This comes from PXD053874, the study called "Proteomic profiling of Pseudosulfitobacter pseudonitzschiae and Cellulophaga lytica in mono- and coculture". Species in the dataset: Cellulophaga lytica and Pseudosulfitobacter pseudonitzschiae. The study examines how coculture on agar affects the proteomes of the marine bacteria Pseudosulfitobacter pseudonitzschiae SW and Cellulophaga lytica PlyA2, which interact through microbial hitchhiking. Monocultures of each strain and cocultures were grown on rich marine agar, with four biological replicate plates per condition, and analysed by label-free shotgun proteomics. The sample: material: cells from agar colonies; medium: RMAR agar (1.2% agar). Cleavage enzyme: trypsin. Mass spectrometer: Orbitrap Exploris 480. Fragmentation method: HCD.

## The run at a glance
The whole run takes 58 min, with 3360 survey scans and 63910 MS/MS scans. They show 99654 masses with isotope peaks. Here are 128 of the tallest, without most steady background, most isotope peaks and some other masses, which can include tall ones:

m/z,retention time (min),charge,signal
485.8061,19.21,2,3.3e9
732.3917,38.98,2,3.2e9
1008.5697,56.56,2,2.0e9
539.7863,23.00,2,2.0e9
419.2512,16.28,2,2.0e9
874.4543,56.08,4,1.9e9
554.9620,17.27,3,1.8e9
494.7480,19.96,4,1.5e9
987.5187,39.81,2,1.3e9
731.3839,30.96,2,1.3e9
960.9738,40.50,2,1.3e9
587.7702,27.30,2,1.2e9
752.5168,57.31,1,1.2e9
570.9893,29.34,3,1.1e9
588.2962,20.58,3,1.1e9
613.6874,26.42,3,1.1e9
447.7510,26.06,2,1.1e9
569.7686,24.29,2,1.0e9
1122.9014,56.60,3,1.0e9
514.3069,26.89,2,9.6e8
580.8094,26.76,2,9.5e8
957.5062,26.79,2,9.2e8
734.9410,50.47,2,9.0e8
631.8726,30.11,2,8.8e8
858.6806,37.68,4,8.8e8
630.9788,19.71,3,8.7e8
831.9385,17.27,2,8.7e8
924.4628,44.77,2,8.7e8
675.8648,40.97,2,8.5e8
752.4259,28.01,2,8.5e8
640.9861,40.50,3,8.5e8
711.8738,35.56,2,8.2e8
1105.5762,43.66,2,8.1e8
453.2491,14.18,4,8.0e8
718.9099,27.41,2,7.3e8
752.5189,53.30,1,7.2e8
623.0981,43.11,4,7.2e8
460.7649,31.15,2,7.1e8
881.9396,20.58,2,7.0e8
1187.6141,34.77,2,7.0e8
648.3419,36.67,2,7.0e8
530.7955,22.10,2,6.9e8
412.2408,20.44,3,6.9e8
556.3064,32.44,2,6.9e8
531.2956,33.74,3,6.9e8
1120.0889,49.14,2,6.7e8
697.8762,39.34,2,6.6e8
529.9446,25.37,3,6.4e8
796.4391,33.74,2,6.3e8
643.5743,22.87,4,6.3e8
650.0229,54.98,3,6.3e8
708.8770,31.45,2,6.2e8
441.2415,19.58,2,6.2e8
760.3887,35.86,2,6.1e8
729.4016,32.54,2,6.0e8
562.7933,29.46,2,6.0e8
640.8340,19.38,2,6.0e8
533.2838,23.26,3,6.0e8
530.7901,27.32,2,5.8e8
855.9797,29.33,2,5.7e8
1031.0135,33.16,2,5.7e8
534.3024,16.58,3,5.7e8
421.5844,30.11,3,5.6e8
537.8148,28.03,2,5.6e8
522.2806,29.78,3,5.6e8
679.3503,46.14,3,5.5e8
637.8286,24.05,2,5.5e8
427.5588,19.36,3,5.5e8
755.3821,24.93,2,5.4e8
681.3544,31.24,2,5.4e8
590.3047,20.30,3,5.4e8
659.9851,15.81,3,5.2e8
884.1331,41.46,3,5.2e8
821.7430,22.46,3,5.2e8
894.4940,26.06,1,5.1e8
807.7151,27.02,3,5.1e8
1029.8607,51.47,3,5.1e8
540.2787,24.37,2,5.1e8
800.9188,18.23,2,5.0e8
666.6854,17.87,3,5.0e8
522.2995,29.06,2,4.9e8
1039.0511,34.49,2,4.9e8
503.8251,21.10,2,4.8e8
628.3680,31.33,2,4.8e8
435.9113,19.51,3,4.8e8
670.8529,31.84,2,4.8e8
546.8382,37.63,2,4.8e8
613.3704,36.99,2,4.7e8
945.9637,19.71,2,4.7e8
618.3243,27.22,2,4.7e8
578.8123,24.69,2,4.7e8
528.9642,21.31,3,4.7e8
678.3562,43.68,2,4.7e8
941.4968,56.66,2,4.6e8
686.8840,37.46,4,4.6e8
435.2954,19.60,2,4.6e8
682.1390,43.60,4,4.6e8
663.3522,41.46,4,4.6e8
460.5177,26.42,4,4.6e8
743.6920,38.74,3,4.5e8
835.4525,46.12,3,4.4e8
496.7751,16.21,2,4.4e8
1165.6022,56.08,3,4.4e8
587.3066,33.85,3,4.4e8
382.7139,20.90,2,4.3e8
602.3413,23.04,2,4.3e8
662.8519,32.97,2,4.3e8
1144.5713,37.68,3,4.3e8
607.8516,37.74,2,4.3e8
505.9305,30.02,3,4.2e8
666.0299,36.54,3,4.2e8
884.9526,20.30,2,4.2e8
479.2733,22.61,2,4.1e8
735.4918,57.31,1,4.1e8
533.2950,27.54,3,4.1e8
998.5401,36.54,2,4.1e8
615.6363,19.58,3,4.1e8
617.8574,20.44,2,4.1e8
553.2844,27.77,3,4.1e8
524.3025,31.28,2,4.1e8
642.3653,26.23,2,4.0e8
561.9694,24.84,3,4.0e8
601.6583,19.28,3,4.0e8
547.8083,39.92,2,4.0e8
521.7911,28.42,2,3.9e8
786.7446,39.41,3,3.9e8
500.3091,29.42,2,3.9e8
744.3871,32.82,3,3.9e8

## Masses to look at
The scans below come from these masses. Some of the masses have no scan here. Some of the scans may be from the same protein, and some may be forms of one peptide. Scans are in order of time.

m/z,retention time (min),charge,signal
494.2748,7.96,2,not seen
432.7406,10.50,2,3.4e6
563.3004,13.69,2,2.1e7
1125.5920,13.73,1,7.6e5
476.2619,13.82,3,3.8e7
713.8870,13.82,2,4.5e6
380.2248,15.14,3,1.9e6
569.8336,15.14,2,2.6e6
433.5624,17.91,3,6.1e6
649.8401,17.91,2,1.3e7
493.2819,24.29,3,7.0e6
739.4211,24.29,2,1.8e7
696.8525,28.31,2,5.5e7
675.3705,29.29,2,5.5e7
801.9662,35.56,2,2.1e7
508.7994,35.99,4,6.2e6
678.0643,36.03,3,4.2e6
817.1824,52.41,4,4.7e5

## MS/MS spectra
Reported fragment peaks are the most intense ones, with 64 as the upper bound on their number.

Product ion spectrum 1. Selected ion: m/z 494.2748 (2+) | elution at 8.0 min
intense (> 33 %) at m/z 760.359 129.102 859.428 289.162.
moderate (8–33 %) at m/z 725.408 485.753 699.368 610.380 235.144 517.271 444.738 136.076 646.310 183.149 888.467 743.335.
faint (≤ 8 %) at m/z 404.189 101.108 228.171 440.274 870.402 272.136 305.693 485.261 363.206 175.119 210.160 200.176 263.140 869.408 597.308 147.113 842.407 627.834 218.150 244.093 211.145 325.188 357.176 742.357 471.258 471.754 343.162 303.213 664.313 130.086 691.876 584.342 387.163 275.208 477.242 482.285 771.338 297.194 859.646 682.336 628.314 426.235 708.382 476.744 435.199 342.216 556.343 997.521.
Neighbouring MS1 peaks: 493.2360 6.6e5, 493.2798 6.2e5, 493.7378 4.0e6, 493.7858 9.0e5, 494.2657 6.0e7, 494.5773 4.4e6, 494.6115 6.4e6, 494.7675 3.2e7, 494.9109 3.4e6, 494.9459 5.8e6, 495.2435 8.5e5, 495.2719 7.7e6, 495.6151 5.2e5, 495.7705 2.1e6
Assignments: y1-H2O 129.102 | y6 725.408 | parent-NH3²⁺ 485.753 | y5 610.380 | a2 235.144 | y7²⁺ 444.738 | immonium Y 136.076 | y7 888.467 | immonium K 101.108 | y3 440.274 | y5²⁺ 305.693 | parent-H2O²⁺ 485.261 | y6²⁺ 363.206 | b2 263.140 | y1 147.113 | y2 303.213 | y1-NH3 130.086 | y6-NH3 708.382
Peptide: VYDGIHRK (99%)

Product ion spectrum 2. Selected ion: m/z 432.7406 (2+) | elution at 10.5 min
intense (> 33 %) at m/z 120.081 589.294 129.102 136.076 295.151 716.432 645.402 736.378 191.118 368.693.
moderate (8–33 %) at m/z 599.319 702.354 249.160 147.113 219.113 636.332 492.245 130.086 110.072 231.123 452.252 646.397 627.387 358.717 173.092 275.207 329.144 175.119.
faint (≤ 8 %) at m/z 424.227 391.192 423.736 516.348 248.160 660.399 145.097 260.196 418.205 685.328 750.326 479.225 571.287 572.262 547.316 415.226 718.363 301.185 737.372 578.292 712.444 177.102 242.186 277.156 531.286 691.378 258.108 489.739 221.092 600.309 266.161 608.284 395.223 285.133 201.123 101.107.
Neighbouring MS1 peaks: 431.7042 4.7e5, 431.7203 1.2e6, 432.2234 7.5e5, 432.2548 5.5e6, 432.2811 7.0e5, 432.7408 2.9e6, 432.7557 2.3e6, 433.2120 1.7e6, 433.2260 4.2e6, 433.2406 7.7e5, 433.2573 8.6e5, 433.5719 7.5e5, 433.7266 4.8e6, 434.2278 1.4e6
Assignments: immonium F 120.081 | y1-H2O 129.102 | y6 736.378 | y6²⁺ 368.693 | y5 599.319 | y1 147.113 | y1-NH3 130.086 | immonium H 110.072 | y4 452.252 | parent-NH3²⁺ 424.227 | parent-H2O²⁺ 423.736 | y2 248.160 | b6 718.363 | b2 266.161 | a1 101.107
Peptide: KHFGFTK (99%)

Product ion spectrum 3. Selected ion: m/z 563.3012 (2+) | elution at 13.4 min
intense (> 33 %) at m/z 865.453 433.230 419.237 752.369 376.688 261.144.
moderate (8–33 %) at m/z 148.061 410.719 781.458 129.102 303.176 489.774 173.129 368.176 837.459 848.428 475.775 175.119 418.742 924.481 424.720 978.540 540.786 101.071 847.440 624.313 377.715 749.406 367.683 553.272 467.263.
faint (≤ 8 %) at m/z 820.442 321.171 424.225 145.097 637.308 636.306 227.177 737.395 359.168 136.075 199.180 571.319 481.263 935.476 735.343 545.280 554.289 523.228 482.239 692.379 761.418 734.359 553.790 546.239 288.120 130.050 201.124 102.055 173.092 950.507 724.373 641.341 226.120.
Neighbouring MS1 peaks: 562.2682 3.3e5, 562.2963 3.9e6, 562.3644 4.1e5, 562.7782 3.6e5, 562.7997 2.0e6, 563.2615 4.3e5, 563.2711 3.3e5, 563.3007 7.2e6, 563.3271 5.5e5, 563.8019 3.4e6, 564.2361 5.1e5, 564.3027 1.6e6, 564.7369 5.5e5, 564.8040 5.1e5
Assignments: b8 865.453 | b8²⁺ 433.230 | b7 752.369 | b7²⁺ 376.688 | y2 261.144 | y1 148.061 | b9²⁺ 489.774 | b7-NH3²⁺ 368.176 | a8 837.459 | b8-NH3 848.428 | b8-NH3²⁺ 424.720 | b9 978.540 | immonium Q 101.071 | b8-H2O 847.440 | b6 624.313 | b7-H2O²⁺ 367.683 | b5 553.272 | b8-H2O²⁺ 424.225 | int. IL 227.177 | int. IL-CO 199.180 | b9-NH3²⁺ 481.263 | b7-NH3 735.343 | parent-H2O²⁺ 554.289 | b4 482.239 | b7-H2O 734.359 | y1-H2O 130.050 | immonium E 102.055 | a7 724.373
Peptide: TKDHAAQILE (99%)

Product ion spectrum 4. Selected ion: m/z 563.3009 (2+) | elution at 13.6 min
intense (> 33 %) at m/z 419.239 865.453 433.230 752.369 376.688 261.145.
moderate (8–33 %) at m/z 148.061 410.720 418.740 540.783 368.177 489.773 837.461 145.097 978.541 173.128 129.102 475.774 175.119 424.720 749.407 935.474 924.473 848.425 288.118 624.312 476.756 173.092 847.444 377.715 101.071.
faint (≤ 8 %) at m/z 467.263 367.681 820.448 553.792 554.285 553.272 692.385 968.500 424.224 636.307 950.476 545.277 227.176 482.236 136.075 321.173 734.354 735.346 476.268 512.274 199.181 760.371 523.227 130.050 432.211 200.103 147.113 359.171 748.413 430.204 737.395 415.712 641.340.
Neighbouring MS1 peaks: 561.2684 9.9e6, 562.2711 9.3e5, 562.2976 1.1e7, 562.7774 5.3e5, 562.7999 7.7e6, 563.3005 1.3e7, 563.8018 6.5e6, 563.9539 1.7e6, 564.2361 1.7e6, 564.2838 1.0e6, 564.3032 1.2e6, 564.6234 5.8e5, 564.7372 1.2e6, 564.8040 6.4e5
The same precursor as scan 3 and at about the same time. Recurring here: that scan's b7, b7²⁺, b8, b8²⁺, b9, b9²⁺, y1 and y2.
Assignments: b8 865.453 | b8²⁺ 433.230 | b7 752.369 | b7²⁺ 376.688 | y2 261.145 | y1 148.061 | b7-NH3²⁺ 368.177 | b9²⁺ 489.773 | a8 837.461 | b9 978.541 | b8-NH3²⁺ 424.720 | b8-NH3 848.425 | b6 624.312 | b8-H2O 847.444 | immonium Q 101.071 | b7-H2O²⁺ 367.681 | b5 553.272 | b8-H2O²⁺ 424.224 | int. IL 227.176 | b4 482.236 | b7-H2O 734.354 | b7-NH3 735.346 | int. IL-CO 199.181 | y1-H2O 130.050 | int. AQ 200.103
Peptide: TKDHAAQILE (99%)

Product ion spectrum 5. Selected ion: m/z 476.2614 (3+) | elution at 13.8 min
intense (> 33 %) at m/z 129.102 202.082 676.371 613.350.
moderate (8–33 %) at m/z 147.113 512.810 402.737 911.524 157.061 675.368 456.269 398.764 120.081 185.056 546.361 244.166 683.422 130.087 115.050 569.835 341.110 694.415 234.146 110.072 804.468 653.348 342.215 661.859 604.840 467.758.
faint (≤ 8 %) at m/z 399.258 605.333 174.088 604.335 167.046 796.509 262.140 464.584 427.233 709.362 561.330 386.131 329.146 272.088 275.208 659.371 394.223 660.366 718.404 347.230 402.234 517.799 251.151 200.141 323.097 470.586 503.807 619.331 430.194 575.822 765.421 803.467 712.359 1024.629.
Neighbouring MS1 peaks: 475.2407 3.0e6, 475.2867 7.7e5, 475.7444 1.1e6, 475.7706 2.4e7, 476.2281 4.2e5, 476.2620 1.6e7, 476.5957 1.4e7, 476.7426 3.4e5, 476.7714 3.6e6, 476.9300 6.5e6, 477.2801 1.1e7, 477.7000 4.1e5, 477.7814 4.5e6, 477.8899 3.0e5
Assignments: y1-H2O 129.102 | b2 202.082 | y11²⁺ 613.350 | y1 147.113 | y9²⁺ 512.810 | y8 911.524 | y8²⁺ 456.269 | b2-NH3 185.056 | y5 546.361 | y6 683.422 | y1-NH3 130.087 | y10²⁺ 569.835 | immonium H 110.072 | y6²⁺ 342.215 | y12-NH3²⁺ 661.859 | y11-NH3²⁺ 604.840 | a2 174.088 | y11-H2O²⁺ 604.335 | y7 796.509 | y10-NH3²⁺ 561.330 | b4-NH3 386.131 | b3-NH3 272.088 | y2 275.208 | int. LH 251.151 | parent-NH3³⁺ 470.586 | y9-H2O²⁺ 503.807 | int. SNID 430.194 | y9 1024.629
Peptide: SNSNIDLHASLKK (99%)

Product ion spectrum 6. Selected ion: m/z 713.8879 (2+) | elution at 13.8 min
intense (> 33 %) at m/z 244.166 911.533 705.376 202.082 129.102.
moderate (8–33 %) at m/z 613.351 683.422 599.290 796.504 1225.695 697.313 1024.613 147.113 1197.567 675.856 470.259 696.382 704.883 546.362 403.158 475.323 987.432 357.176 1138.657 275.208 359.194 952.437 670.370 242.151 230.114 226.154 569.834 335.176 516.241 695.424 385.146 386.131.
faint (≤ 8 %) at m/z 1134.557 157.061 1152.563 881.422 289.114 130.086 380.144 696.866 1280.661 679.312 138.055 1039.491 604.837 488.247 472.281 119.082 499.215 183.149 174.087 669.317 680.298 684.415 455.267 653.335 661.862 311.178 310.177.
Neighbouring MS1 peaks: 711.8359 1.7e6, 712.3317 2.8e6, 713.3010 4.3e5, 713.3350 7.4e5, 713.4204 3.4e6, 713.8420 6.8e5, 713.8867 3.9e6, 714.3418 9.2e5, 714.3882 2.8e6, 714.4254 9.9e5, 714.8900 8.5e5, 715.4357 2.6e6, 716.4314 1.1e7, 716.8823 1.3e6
The same neutral mass as scan 5, at another charge and at about the same time. Recurring here: that scan's y2, y5, y6, y7, y8, y9, y10²⁺ and y11²⁺.
Assignments: y8 911.533 | parent-NH3²⁺ 705.376 | b2 202.082 | y1-H2O 129.102 | y11²⁺ 613.351 | y6 683.422 | y7 796.504 | y11 1225.695 | y9 1024.613 | y1 147.113 | parent-H2O²⁺ 704.883 | y5 546.362 | b4 403.158 | y4 475.323 | y10 1138.657 | y2 275.208 | y12²⁺ 670.370 | y10²⁺ 569.834 | b5 516.241 | b4-H2O 385.146 | b4-NH3 386.131 | b11-H2O 1134.557 | b11 1152.563 | b3 289.114 | y1-NH3 130.086 | b12 1280.661 | b10 1039.491 | y11-NH3²⁺ 604.837 | a5 488.247 | b5-NH3 499.215 | a2 174.087 | y12-NH3²⁺ 661.862
Peptide: SNSNIDLHASLKK (99%)

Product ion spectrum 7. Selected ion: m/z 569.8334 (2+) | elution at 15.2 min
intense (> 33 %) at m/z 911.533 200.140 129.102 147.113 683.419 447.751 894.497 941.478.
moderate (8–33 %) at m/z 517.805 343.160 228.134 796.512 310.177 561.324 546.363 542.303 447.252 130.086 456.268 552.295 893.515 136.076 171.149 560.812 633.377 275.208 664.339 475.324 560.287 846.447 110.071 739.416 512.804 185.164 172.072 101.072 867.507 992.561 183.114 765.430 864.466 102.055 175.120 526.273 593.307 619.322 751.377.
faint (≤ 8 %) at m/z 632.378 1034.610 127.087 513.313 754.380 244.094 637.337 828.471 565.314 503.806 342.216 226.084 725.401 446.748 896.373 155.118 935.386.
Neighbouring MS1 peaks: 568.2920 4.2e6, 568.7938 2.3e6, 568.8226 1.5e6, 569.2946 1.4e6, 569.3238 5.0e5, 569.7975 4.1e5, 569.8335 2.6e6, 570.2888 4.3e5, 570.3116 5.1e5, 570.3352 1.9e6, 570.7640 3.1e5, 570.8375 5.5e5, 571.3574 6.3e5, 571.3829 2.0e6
Against scan 6, this peptide measures about 288.11 Da lighter. Shared peaks include that scan's y1, y2, y4, y5, y6, y7 and y8. Shifted by that mass: scan 6's b5 to 228.134 (b2 here), b10 to 751.377 (b7 here), b11 to 864.466 (b8 here), b12 to 992.561 (b9 here).
Assignments: y8 911.533 | a2 200.140 | y1-H2O 129.102 | y1 147.113 | y6 683.419 | y8-NH3²⁺ 447.751 | y8-NH3 894.497 | b3 343.160 | b2 228.134 | y7 796.512 | parent-NH3²⁺ 561.324 | y5 546.363 | y1-NH3 130.086 | y8²⁺ 456.268 | y8-H2O 893.515 | y2 275.208 | b6 664.339 | y4 475.324 | b8-H2O 846.447 | immonium H 110.071 | y9²⁺ 512.804 | b9 992.561 | b8 864.466 | b5 593.307 | b7 751.377 | a5 565.314 | y9-H2O²⁺ 503.806 | y6²⁺ 342.216
Peptide: NIDLHASLKK (99%)

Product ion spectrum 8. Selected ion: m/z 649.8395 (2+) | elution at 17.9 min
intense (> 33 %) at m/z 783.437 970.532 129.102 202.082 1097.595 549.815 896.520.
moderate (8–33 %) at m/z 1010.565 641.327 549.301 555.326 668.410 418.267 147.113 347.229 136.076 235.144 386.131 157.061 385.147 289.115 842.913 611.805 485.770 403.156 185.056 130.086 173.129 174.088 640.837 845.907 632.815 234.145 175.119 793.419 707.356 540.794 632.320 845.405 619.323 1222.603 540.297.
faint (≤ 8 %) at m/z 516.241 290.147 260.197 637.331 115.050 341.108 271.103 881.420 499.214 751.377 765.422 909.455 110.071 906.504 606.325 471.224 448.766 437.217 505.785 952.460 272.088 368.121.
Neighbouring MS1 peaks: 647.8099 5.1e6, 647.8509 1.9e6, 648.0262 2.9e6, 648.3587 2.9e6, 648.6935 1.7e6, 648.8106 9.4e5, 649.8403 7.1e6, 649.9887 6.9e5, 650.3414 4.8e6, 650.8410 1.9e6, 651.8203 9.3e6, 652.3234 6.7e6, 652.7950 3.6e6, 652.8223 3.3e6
Compared with scan 6, the neutral mass is about 128.10 Da lighter. Shared peaks include scan 6's b2, b3, b4, b5 and y1. Moved by the same mass: scan 6's y4 to 347.229 (y3 here), y5 to 418.267 (y4 here), y6 to 555.326 (y5 here), y7 to 668.410 (y6 here), y8 to 783.437 (y7 here).
Assignments: y7 783.437 | y1-H2O 129.102 | b2 202.082 | y10 1097.595 | y8 896.520 | y9 1010.565 | parent-NH3²⁺ 641.327 | y10²⁺ 549.301 | y5 555.326 | y6 668.410 | y4 418.267 | y1 147.113 | y3 347.229 | b4-NH3 386.131 | b4-H2O 385.147 | b3 289.115 | b4 403.156 | b2-NH3 185.056 | y1-NH3 130.086 | a2 174.088 | parent-H2O²⁺ 640.837 | y10-H2O²⁺+i 540.794 | y10-H2O²⁺ 540.297 | b5 516.241 | y2 260.197 | b3-H2O 271.103 | b8 881.420 | b5-NH3 499.214 | y7-H2O 765.422 | immonium H 110.071 | y11²⁺ 606.325 | y8²⁺ 448.766 | int. DLHA 437.217 | y9²⁺ 505.785 | b3-NH3 272.088
Peptide: SNSNIDLHASLK (99%)

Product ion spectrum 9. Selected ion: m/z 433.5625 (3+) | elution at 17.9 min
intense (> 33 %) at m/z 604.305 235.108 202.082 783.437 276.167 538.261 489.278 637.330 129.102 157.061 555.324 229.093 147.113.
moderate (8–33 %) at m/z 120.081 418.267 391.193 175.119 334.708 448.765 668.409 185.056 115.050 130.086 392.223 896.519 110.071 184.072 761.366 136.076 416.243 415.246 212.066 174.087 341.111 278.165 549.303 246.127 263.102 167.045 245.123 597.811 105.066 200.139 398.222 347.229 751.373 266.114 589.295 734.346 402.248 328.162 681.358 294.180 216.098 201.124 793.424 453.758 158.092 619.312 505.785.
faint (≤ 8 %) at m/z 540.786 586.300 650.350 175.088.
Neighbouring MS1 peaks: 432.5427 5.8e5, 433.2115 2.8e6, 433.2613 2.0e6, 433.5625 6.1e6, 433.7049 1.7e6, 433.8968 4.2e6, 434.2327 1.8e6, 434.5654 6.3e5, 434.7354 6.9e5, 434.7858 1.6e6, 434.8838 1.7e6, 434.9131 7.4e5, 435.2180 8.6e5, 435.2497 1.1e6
The same neutral mass as scan 8, at another charge and at about the same time. The peaks in common include scan 8's y4, y5, y6, y7, y8, y8²⁺, y9²⁺ and y10²⁺.
Assignments: b2 202.082 | y7 783.437 | y1-H2O 129.102 | y5 555.324 | y1 147.113 | y4 418.267 | y6²⁺ 334.708 | y8²⁺ 448.765 | y6 668.409 | b2-NH3 185.056 | y1-NH3 130.086 | y7²⁺ 392.223 | y8 896.519 | immonium H 110.071 | b2-H2O 184.072 | a2 174.087 | y5²⁺ 278.165 | y10²⁺ 549.303 | y11-NH3²⁺ 597.811 | y3 347.229 | y4-NH3²⁺ 201.124 | y9²⁺ 505.785 | y10-NH3²⁺ 540.786
Peptide: SNSNIDLHASLK (99%)

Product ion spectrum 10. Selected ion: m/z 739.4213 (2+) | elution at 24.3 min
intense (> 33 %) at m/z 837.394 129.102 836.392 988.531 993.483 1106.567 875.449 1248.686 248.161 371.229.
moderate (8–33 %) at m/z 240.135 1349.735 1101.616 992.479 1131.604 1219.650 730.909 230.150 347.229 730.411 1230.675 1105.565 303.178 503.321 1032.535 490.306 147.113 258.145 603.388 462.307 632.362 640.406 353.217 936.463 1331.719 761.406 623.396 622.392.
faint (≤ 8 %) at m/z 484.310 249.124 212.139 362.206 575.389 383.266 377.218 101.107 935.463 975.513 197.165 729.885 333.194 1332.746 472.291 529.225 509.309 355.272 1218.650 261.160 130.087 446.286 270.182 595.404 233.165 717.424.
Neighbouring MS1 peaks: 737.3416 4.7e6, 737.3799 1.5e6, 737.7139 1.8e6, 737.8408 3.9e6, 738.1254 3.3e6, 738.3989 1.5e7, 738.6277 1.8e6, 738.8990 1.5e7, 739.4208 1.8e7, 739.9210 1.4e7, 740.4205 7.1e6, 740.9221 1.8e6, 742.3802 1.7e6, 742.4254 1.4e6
Assignments: y1-H2O 129.102 | y9 988.531 | y8 875.449 | y11 1248.686 | y2 248.161 | y12 1349.735 | y10 1101.616 | b10 1131.604 | parent-NH3²⁺ 730.909 | b2 230.150 | y3 347.229 | parent-H2O²⁺ 730.411 | b11 1230.675 | y5 503.321 | b9 1032.535 | b4 490.306 | y1 147.113 | b5 603.388 | a4 462.307 | y6 632.362 | b12 1331.719 | y7 761.406 | int. TF 249.124 | b2-H2O 212.139 | int. TFI 362.206 | a5 575.389 | b3 377.218 | a1 101.107 | b8 975.513 | b4-H2O 472.291 | int. FI 261.160 | y1-NH3 130.087 | int. FI-CO 233.165 | b6 717.424
Peptide: KTFIINEEGVVTK (99%)
Looks chimeric with: EKILGVPSYADAGR (2+, m/z 738.40): b2 258.145 | y3 303.178 | b3 371.229 | b4 484.310 | b6 640.406 | y8 836.392 | y9 935.463 | y10 992.479 | y11 1105.565 | y12 1218.650

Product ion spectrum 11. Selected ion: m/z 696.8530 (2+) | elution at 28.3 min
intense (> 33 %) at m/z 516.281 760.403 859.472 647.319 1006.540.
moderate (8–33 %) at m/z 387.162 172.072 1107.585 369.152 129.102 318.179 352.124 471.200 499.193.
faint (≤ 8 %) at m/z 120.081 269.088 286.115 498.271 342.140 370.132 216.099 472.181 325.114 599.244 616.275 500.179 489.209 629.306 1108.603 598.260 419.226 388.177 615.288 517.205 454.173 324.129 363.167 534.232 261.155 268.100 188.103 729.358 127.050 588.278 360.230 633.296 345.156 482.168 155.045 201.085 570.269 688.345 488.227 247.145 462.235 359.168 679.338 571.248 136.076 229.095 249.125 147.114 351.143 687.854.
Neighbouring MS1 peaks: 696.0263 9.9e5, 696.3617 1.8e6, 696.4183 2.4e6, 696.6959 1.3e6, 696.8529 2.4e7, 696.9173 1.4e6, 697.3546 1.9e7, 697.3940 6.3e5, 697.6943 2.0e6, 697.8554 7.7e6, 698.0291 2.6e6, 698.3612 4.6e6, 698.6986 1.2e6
Assignments: y6 516.281 | y8 760.403 | y9 859.472 | y7 647.319 | y10 1006.540 | b4 387.162 | b2 172.072 | y11 1107.585 | b4-H2O 369.152 | y1-H2O 129.102 | y4 318.179 | immonium F 120.081 | b3-NH3 269.088 | b3 286.115 | y6-H2O 498.271 | b4-NH3 370.132 | int. NT 216.099 | b6-NH3 616.275 | y7-H2O 629.306 | y5 419.226 | b6-H2O 615.288 | b5-NH3 517.205 | int. NTF 363.167 | b5 534.232 | y3 261.155 | int. NT-CO 188.103 | b7-NH3 729.358 | int. FVI 360.230 | b6 633.296 | int. NTF-H2O 345.156 | b2-NH3 155.045 | parent-NH3²⁺ 688.345 | int. FV 247.145 | int. NTFV 462.235 | a4 359.168 | int. NN 229.095 | int. TF 249.125 | y1 147.114 | parent-H2O²⁺ 687.854
Peptide: GNNTFVIMPTGGGK (99%)

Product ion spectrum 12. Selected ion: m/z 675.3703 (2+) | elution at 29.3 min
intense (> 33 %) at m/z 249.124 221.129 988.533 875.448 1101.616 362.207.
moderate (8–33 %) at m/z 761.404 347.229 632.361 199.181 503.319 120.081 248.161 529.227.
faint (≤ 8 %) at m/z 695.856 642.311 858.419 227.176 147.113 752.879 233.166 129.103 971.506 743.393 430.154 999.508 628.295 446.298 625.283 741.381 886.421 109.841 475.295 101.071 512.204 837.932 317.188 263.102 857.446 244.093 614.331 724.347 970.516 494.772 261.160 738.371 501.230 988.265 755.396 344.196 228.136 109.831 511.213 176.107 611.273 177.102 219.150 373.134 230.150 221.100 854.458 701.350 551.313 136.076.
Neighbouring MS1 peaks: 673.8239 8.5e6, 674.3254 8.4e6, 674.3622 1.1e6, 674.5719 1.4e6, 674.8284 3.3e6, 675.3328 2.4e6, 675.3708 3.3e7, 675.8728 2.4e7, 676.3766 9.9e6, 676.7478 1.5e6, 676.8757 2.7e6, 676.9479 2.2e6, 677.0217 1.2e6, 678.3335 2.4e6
Relative to scan 10, this peptide measures about 128.10 Da lighter. Recurring here: that scan's y2, y3, y5, y6, y7, y8, y9 and y10. Shifted by that mass: scan 10's b3 to 249.124 (b2 here), b4 to 362.207 (b3 here), b5 to 475.295 (b4 here).
Assignments: b2 249.124 | a2 221.129 | y9 988.533 | y8 875.448 | y10 1101.616 | b3 362.207 | y7 761.404 | y3 347.229 | y6 632.361 | int. II-CO 199.181 | y5 503.319 | immonium F 120.081 | y2 248.161 | y8-NH3 858.419 | int. II 227.176 | y1 147.113 | int. FI-CO 233.166 | y1-H2O 129.103 | y9-NH3 971.506 | y7-H2O 743.393 | int. NEEG 430.154 | y4 446.298 | b4 475.295 | int. NE 244.093 | y9-H2O 970.516 | y9²⁺ 494.772 | int. FI 261.160 | b3-H2O 344.196 | int. IN 228.136 | int. NEE 373.134 | y2-H2O 230.150 | b6-NH3 701.350 | y10²⁺ 551.313
Peptide: TFIINEEGVVTK (99%)

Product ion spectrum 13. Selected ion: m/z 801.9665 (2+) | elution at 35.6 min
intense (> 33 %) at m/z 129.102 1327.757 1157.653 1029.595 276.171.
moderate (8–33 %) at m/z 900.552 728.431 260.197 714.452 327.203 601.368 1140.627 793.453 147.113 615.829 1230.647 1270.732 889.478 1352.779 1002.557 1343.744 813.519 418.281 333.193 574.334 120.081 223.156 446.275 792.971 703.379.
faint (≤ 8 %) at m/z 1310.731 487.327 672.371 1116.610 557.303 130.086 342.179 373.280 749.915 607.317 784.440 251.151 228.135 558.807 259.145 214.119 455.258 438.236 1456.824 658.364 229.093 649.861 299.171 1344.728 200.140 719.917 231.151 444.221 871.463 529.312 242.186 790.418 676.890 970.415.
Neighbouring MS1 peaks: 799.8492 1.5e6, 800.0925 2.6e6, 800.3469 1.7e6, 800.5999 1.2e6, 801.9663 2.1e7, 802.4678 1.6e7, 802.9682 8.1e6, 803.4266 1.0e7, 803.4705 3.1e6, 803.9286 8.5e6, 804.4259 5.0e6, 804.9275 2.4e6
Assignments: y1-H2O 129.102 | y12 1327.757 | y10 1157.653 | y9 1029.595 | b2 276.171 | y8 900.552 | y13²⁺ 728.431 | y2 260.197 | y6 714.452 | int. VIN 327.203 | y5 601.368 | y10-NH3 1140.627 | parent-NH3²⁺ 793.453 | y1 147.113 | b11²⁺ 615.829 | b11 1230.647 | y11 1270.732 | b8 889.478 | b9 1002.557 | b12 1343.744 | y7 813.519 | a4 418.281 | b3 333.193 | b5 574.334 | immonium F 120.081 | b4 446.275 | b6 703.379 | y12-NH3 1310.731 | y4 487.327 | b12²⁺ 672.371 | b10 1116.610 | b5-NH3 557.303 | y1-NH3 130.086 | int. INN 342.179 | y3 373.280 | b11-NH3²⁺ 607.317 | int. IN 228.135 | b10²⁺ 558.807 | b2-NH3 259.145 | int. INNL 455.258 | b13 1456.824 | int. NN 229.093 | int. GLQ 299.171 | int. IN-CO 200.140 | b8-H2O 871.463 | y2-H2O 242.186 | b7 790.418
Peptide: FKGLQESVINNLLK (99%)

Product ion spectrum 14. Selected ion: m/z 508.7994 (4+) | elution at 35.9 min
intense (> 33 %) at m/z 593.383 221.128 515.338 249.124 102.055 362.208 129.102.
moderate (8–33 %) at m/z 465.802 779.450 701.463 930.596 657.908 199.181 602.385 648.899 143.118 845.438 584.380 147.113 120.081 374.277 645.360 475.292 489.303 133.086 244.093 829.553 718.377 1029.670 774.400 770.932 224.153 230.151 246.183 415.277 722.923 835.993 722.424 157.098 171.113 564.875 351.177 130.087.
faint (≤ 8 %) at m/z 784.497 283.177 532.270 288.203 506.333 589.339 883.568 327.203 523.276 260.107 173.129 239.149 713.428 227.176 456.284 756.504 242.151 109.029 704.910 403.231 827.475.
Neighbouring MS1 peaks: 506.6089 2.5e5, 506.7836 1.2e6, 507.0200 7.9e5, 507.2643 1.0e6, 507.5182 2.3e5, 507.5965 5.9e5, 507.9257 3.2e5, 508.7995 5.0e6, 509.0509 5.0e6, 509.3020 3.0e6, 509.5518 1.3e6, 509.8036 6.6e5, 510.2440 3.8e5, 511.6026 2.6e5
Compared with scan 12, the neutral mass is about 682.44 Da heavier. Recurring here: scan 12's b2, b3, b4 and y1. Moved by the same mass, divided by the ion's charge: that scan's y2 to 930.596 (y8 here), y3 to 1029.670 (y9 here), y9²⁺ to 835.993 (y15²⁺ here).
Assignments: y11²⁺ 593.383 | a2 221.128 | y9²⁺ 515.338 | b2 249.124 | immonium E 102.055 | b3 362.208 | y1-H2O 129.102 | y8²⁺ 465.802 | y14²⁺ 779.450 | y6 701.463 | y8 930.596 | y12²⁺ 657.908 | int. II-CO 199.181 | y5 602.385 | y12-H2O²⁺ 648.899 | y5-H2O 584.380 | y1 147.113 | immonium F 120.081 | y3 374.277 | b4 475.292 | y4 489.303 | int. NE 244.093 | y7 829.553 | b6 718.377 | y9 1029.670 | y14-NH3²⁺ 770.932 | int. TK 230.151 | y2 246.183 | y7²⁺ 415.277 | y13²⁺+i 722.923 | y15²⁺ 835.993 | y13²⁺ 722.424 | int. GV 157.098 | y10²⁺ 564.875 | y1-NH3 130.087 | y9-H2O²⁺ 506.333 | b5 589.339 | y13-H2O²⁺ 713.428 | int. II 227.176 | int. KVID 456.284 | y15-NH3²⁺ 827.475
Peptide: TFIINEEGVVTKVIDKVK (99%)

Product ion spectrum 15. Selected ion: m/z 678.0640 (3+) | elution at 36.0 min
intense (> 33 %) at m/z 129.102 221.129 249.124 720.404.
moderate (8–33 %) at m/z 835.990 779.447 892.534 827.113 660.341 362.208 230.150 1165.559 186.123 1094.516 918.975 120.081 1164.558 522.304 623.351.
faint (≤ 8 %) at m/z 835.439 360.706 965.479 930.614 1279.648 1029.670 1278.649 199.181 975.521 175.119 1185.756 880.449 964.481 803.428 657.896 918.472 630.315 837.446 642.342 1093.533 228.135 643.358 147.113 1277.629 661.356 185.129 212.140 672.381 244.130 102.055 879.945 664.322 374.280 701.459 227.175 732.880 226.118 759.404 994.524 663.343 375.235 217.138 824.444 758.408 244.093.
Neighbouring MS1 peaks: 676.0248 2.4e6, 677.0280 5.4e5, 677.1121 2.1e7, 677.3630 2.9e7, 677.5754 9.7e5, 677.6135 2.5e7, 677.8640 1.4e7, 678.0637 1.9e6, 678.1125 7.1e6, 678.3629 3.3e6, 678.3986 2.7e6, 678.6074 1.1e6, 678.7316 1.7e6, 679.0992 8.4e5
Same neutral mass as scan 14, in a different charge state and at about the same time. The peaks in common include that scan's b3, y1, y3, y6, y9, y12²⁺, y14²⁺ and y15²⁺.
Assignments: y1-H2O 129.102 | a2 221.129 | b2 249.124 | y15²⁺ 835.990 | y14²⁺ 779.447 | y16²⁺ 892.534 | b3 362.208 | immonium F 120.081 | y9 1029.670 | y11 1185.756 | y12²⁺ 657.896 | y1 147.113 | parent-NH3³⁺ 672.381 | immonium E 102.055 | y3 374.280 | y6 701.459
Peptide: TFIINEEGVVTKVIDKVK (99%)

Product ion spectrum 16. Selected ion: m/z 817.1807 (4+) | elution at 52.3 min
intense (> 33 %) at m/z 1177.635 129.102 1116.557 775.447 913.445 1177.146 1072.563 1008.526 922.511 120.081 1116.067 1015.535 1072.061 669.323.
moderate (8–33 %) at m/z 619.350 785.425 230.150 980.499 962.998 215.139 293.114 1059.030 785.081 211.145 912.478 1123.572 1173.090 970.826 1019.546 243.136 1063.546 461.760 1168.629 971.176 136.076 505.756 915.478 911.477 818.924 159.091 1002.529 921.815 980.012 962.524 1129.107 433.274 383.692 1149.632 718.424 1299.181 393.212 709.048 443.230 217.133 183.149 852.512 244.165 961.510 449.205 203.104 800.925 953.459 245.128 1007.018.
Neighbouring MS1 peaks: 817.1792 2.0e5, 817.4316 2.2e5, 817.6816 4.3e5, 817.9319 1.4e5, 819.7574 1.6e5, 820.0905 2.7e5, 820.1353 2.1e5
Assignments: y1-H2O 129.102 | y7 775.447 | b7 913.445 | y21²⁺ 1177.146 | y19²⁺+i 1072.563 | y8 922.511 | immonium F 120.081 | b19²⁺ 1116.067 | y18²⁺ 1015.535 | y19²⁺ 1072.061 | b5 669.323 | y5 619.350 | b2 230.150 | int. YE 293.114 | b18²⁺ 1059.030 | y21³⁺ 785.081 | int. PL 211.145 | b9 1123.572 | y19-NH3²⁺ 1063.546 | y8²⁺ 461.760 | y21-NH3²⁺ 1168.629 | immonium Y 136.076 | b8²⁺ 505.756 | y24³⁺ 915.478 | immonium W 159.091 | y17²⁺ 980.012 | y4 433.274 | b6²⁺ 383.692 | y10 1149.632 | y6 718.424 | y23²⁺ 1299.181 | b3 393.212 | int. FP-CO 217.133 | int. PL-CO 183.149 | int. FP 245.128 | y18-NH3²⁺ 1007.018
Peptide: TKYEFPFPLLADEDHTVLNIFGVWGTKK (99%)

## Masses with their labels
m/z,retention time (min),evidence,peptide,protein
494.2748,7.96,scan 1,VYDGIHRK,thioredoxin-dependent peroxiredoxin (F0RAI8)
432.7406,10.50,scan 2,KHFGFTK,DNA helicase RecQ (F0RFC3)
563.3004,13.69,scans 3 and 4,TKDHAAQILE,thioredoxin-dependent peroxiredoxin (F0RAI8)
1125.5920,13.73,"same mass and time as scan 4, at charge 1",TKDHAAQILE,thioredoxin-dependent peroxiredoxin (F0RAI8)
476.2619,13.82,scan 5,SNSNIDLHASLKK,DNA helicase RecQ (F0RFC3)
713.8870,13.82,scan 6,SNSNIDLHASLKK,DNA helicase RecQ (F0RFC3)
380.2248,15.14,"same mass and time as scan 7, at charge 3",NIDLHASLKK,DNA helicase RecQ (F0RFC3)
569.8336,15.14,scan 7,NIDLHASLKK,DNA helicase RecQ (F0RFC3)
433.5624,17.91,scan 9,SNSNIDLHASLK,DNA helicase RecQ (F0RFC3)
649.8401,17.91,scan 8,SNSNIDLHASLK,DNA helicase RecQ (F0RFC3)
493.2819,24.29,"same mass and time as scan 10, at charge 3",KTFIINEEGVVTK,thioredoxin-dependent peroxiredoxin (F0RAI8)
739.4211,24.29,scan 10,KTFIINEEGVVTK,thioredoxin-dependent peroxiredoxin (F0RAI8)
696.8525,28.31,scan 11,GNNTFVIMPTGGGK,DNA helicase RecQ (F0RFC3)
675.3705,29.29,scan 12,TFIINEEGVVTK,thioredoxin-dependent peroxiredoxin (F0RAI8)
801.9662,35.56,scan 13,FKGLQESVINNLLK,DNA helicase RecQ (F0RFC3)
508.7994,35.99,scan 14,TFIINEEGVVTKVIDKVK,thioredoxin-dependent peroxiredoxin (F0RAI8)
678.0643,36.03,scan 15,TFIINEEGVVTKVIDKVK,thioredoxin-dependent peroxiredoxin (F0RAI8)
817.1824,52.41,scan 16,TKYEFPFPLLADEDHTVLNIFGVWGTKK,thioredoxin-dependent peroxiredoxin (F0RAI8)

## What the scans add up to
- Scans 1, 3, 4, 10, 12, 14, 15 and 16: 6 peptides of thioredoxin-dependent peroxiredoxin (Celly_2734, F0RAI8). These scans cover residues 83-110 and 115-150 of its 150 residues.
- Scans 2, 5, 6, 7, 8, 9, 11 and 13: 6 peptides of DNA helicase RecQ (Celly_0030, F0RFC3). These scans cover residues 2-48 of its 733 residues.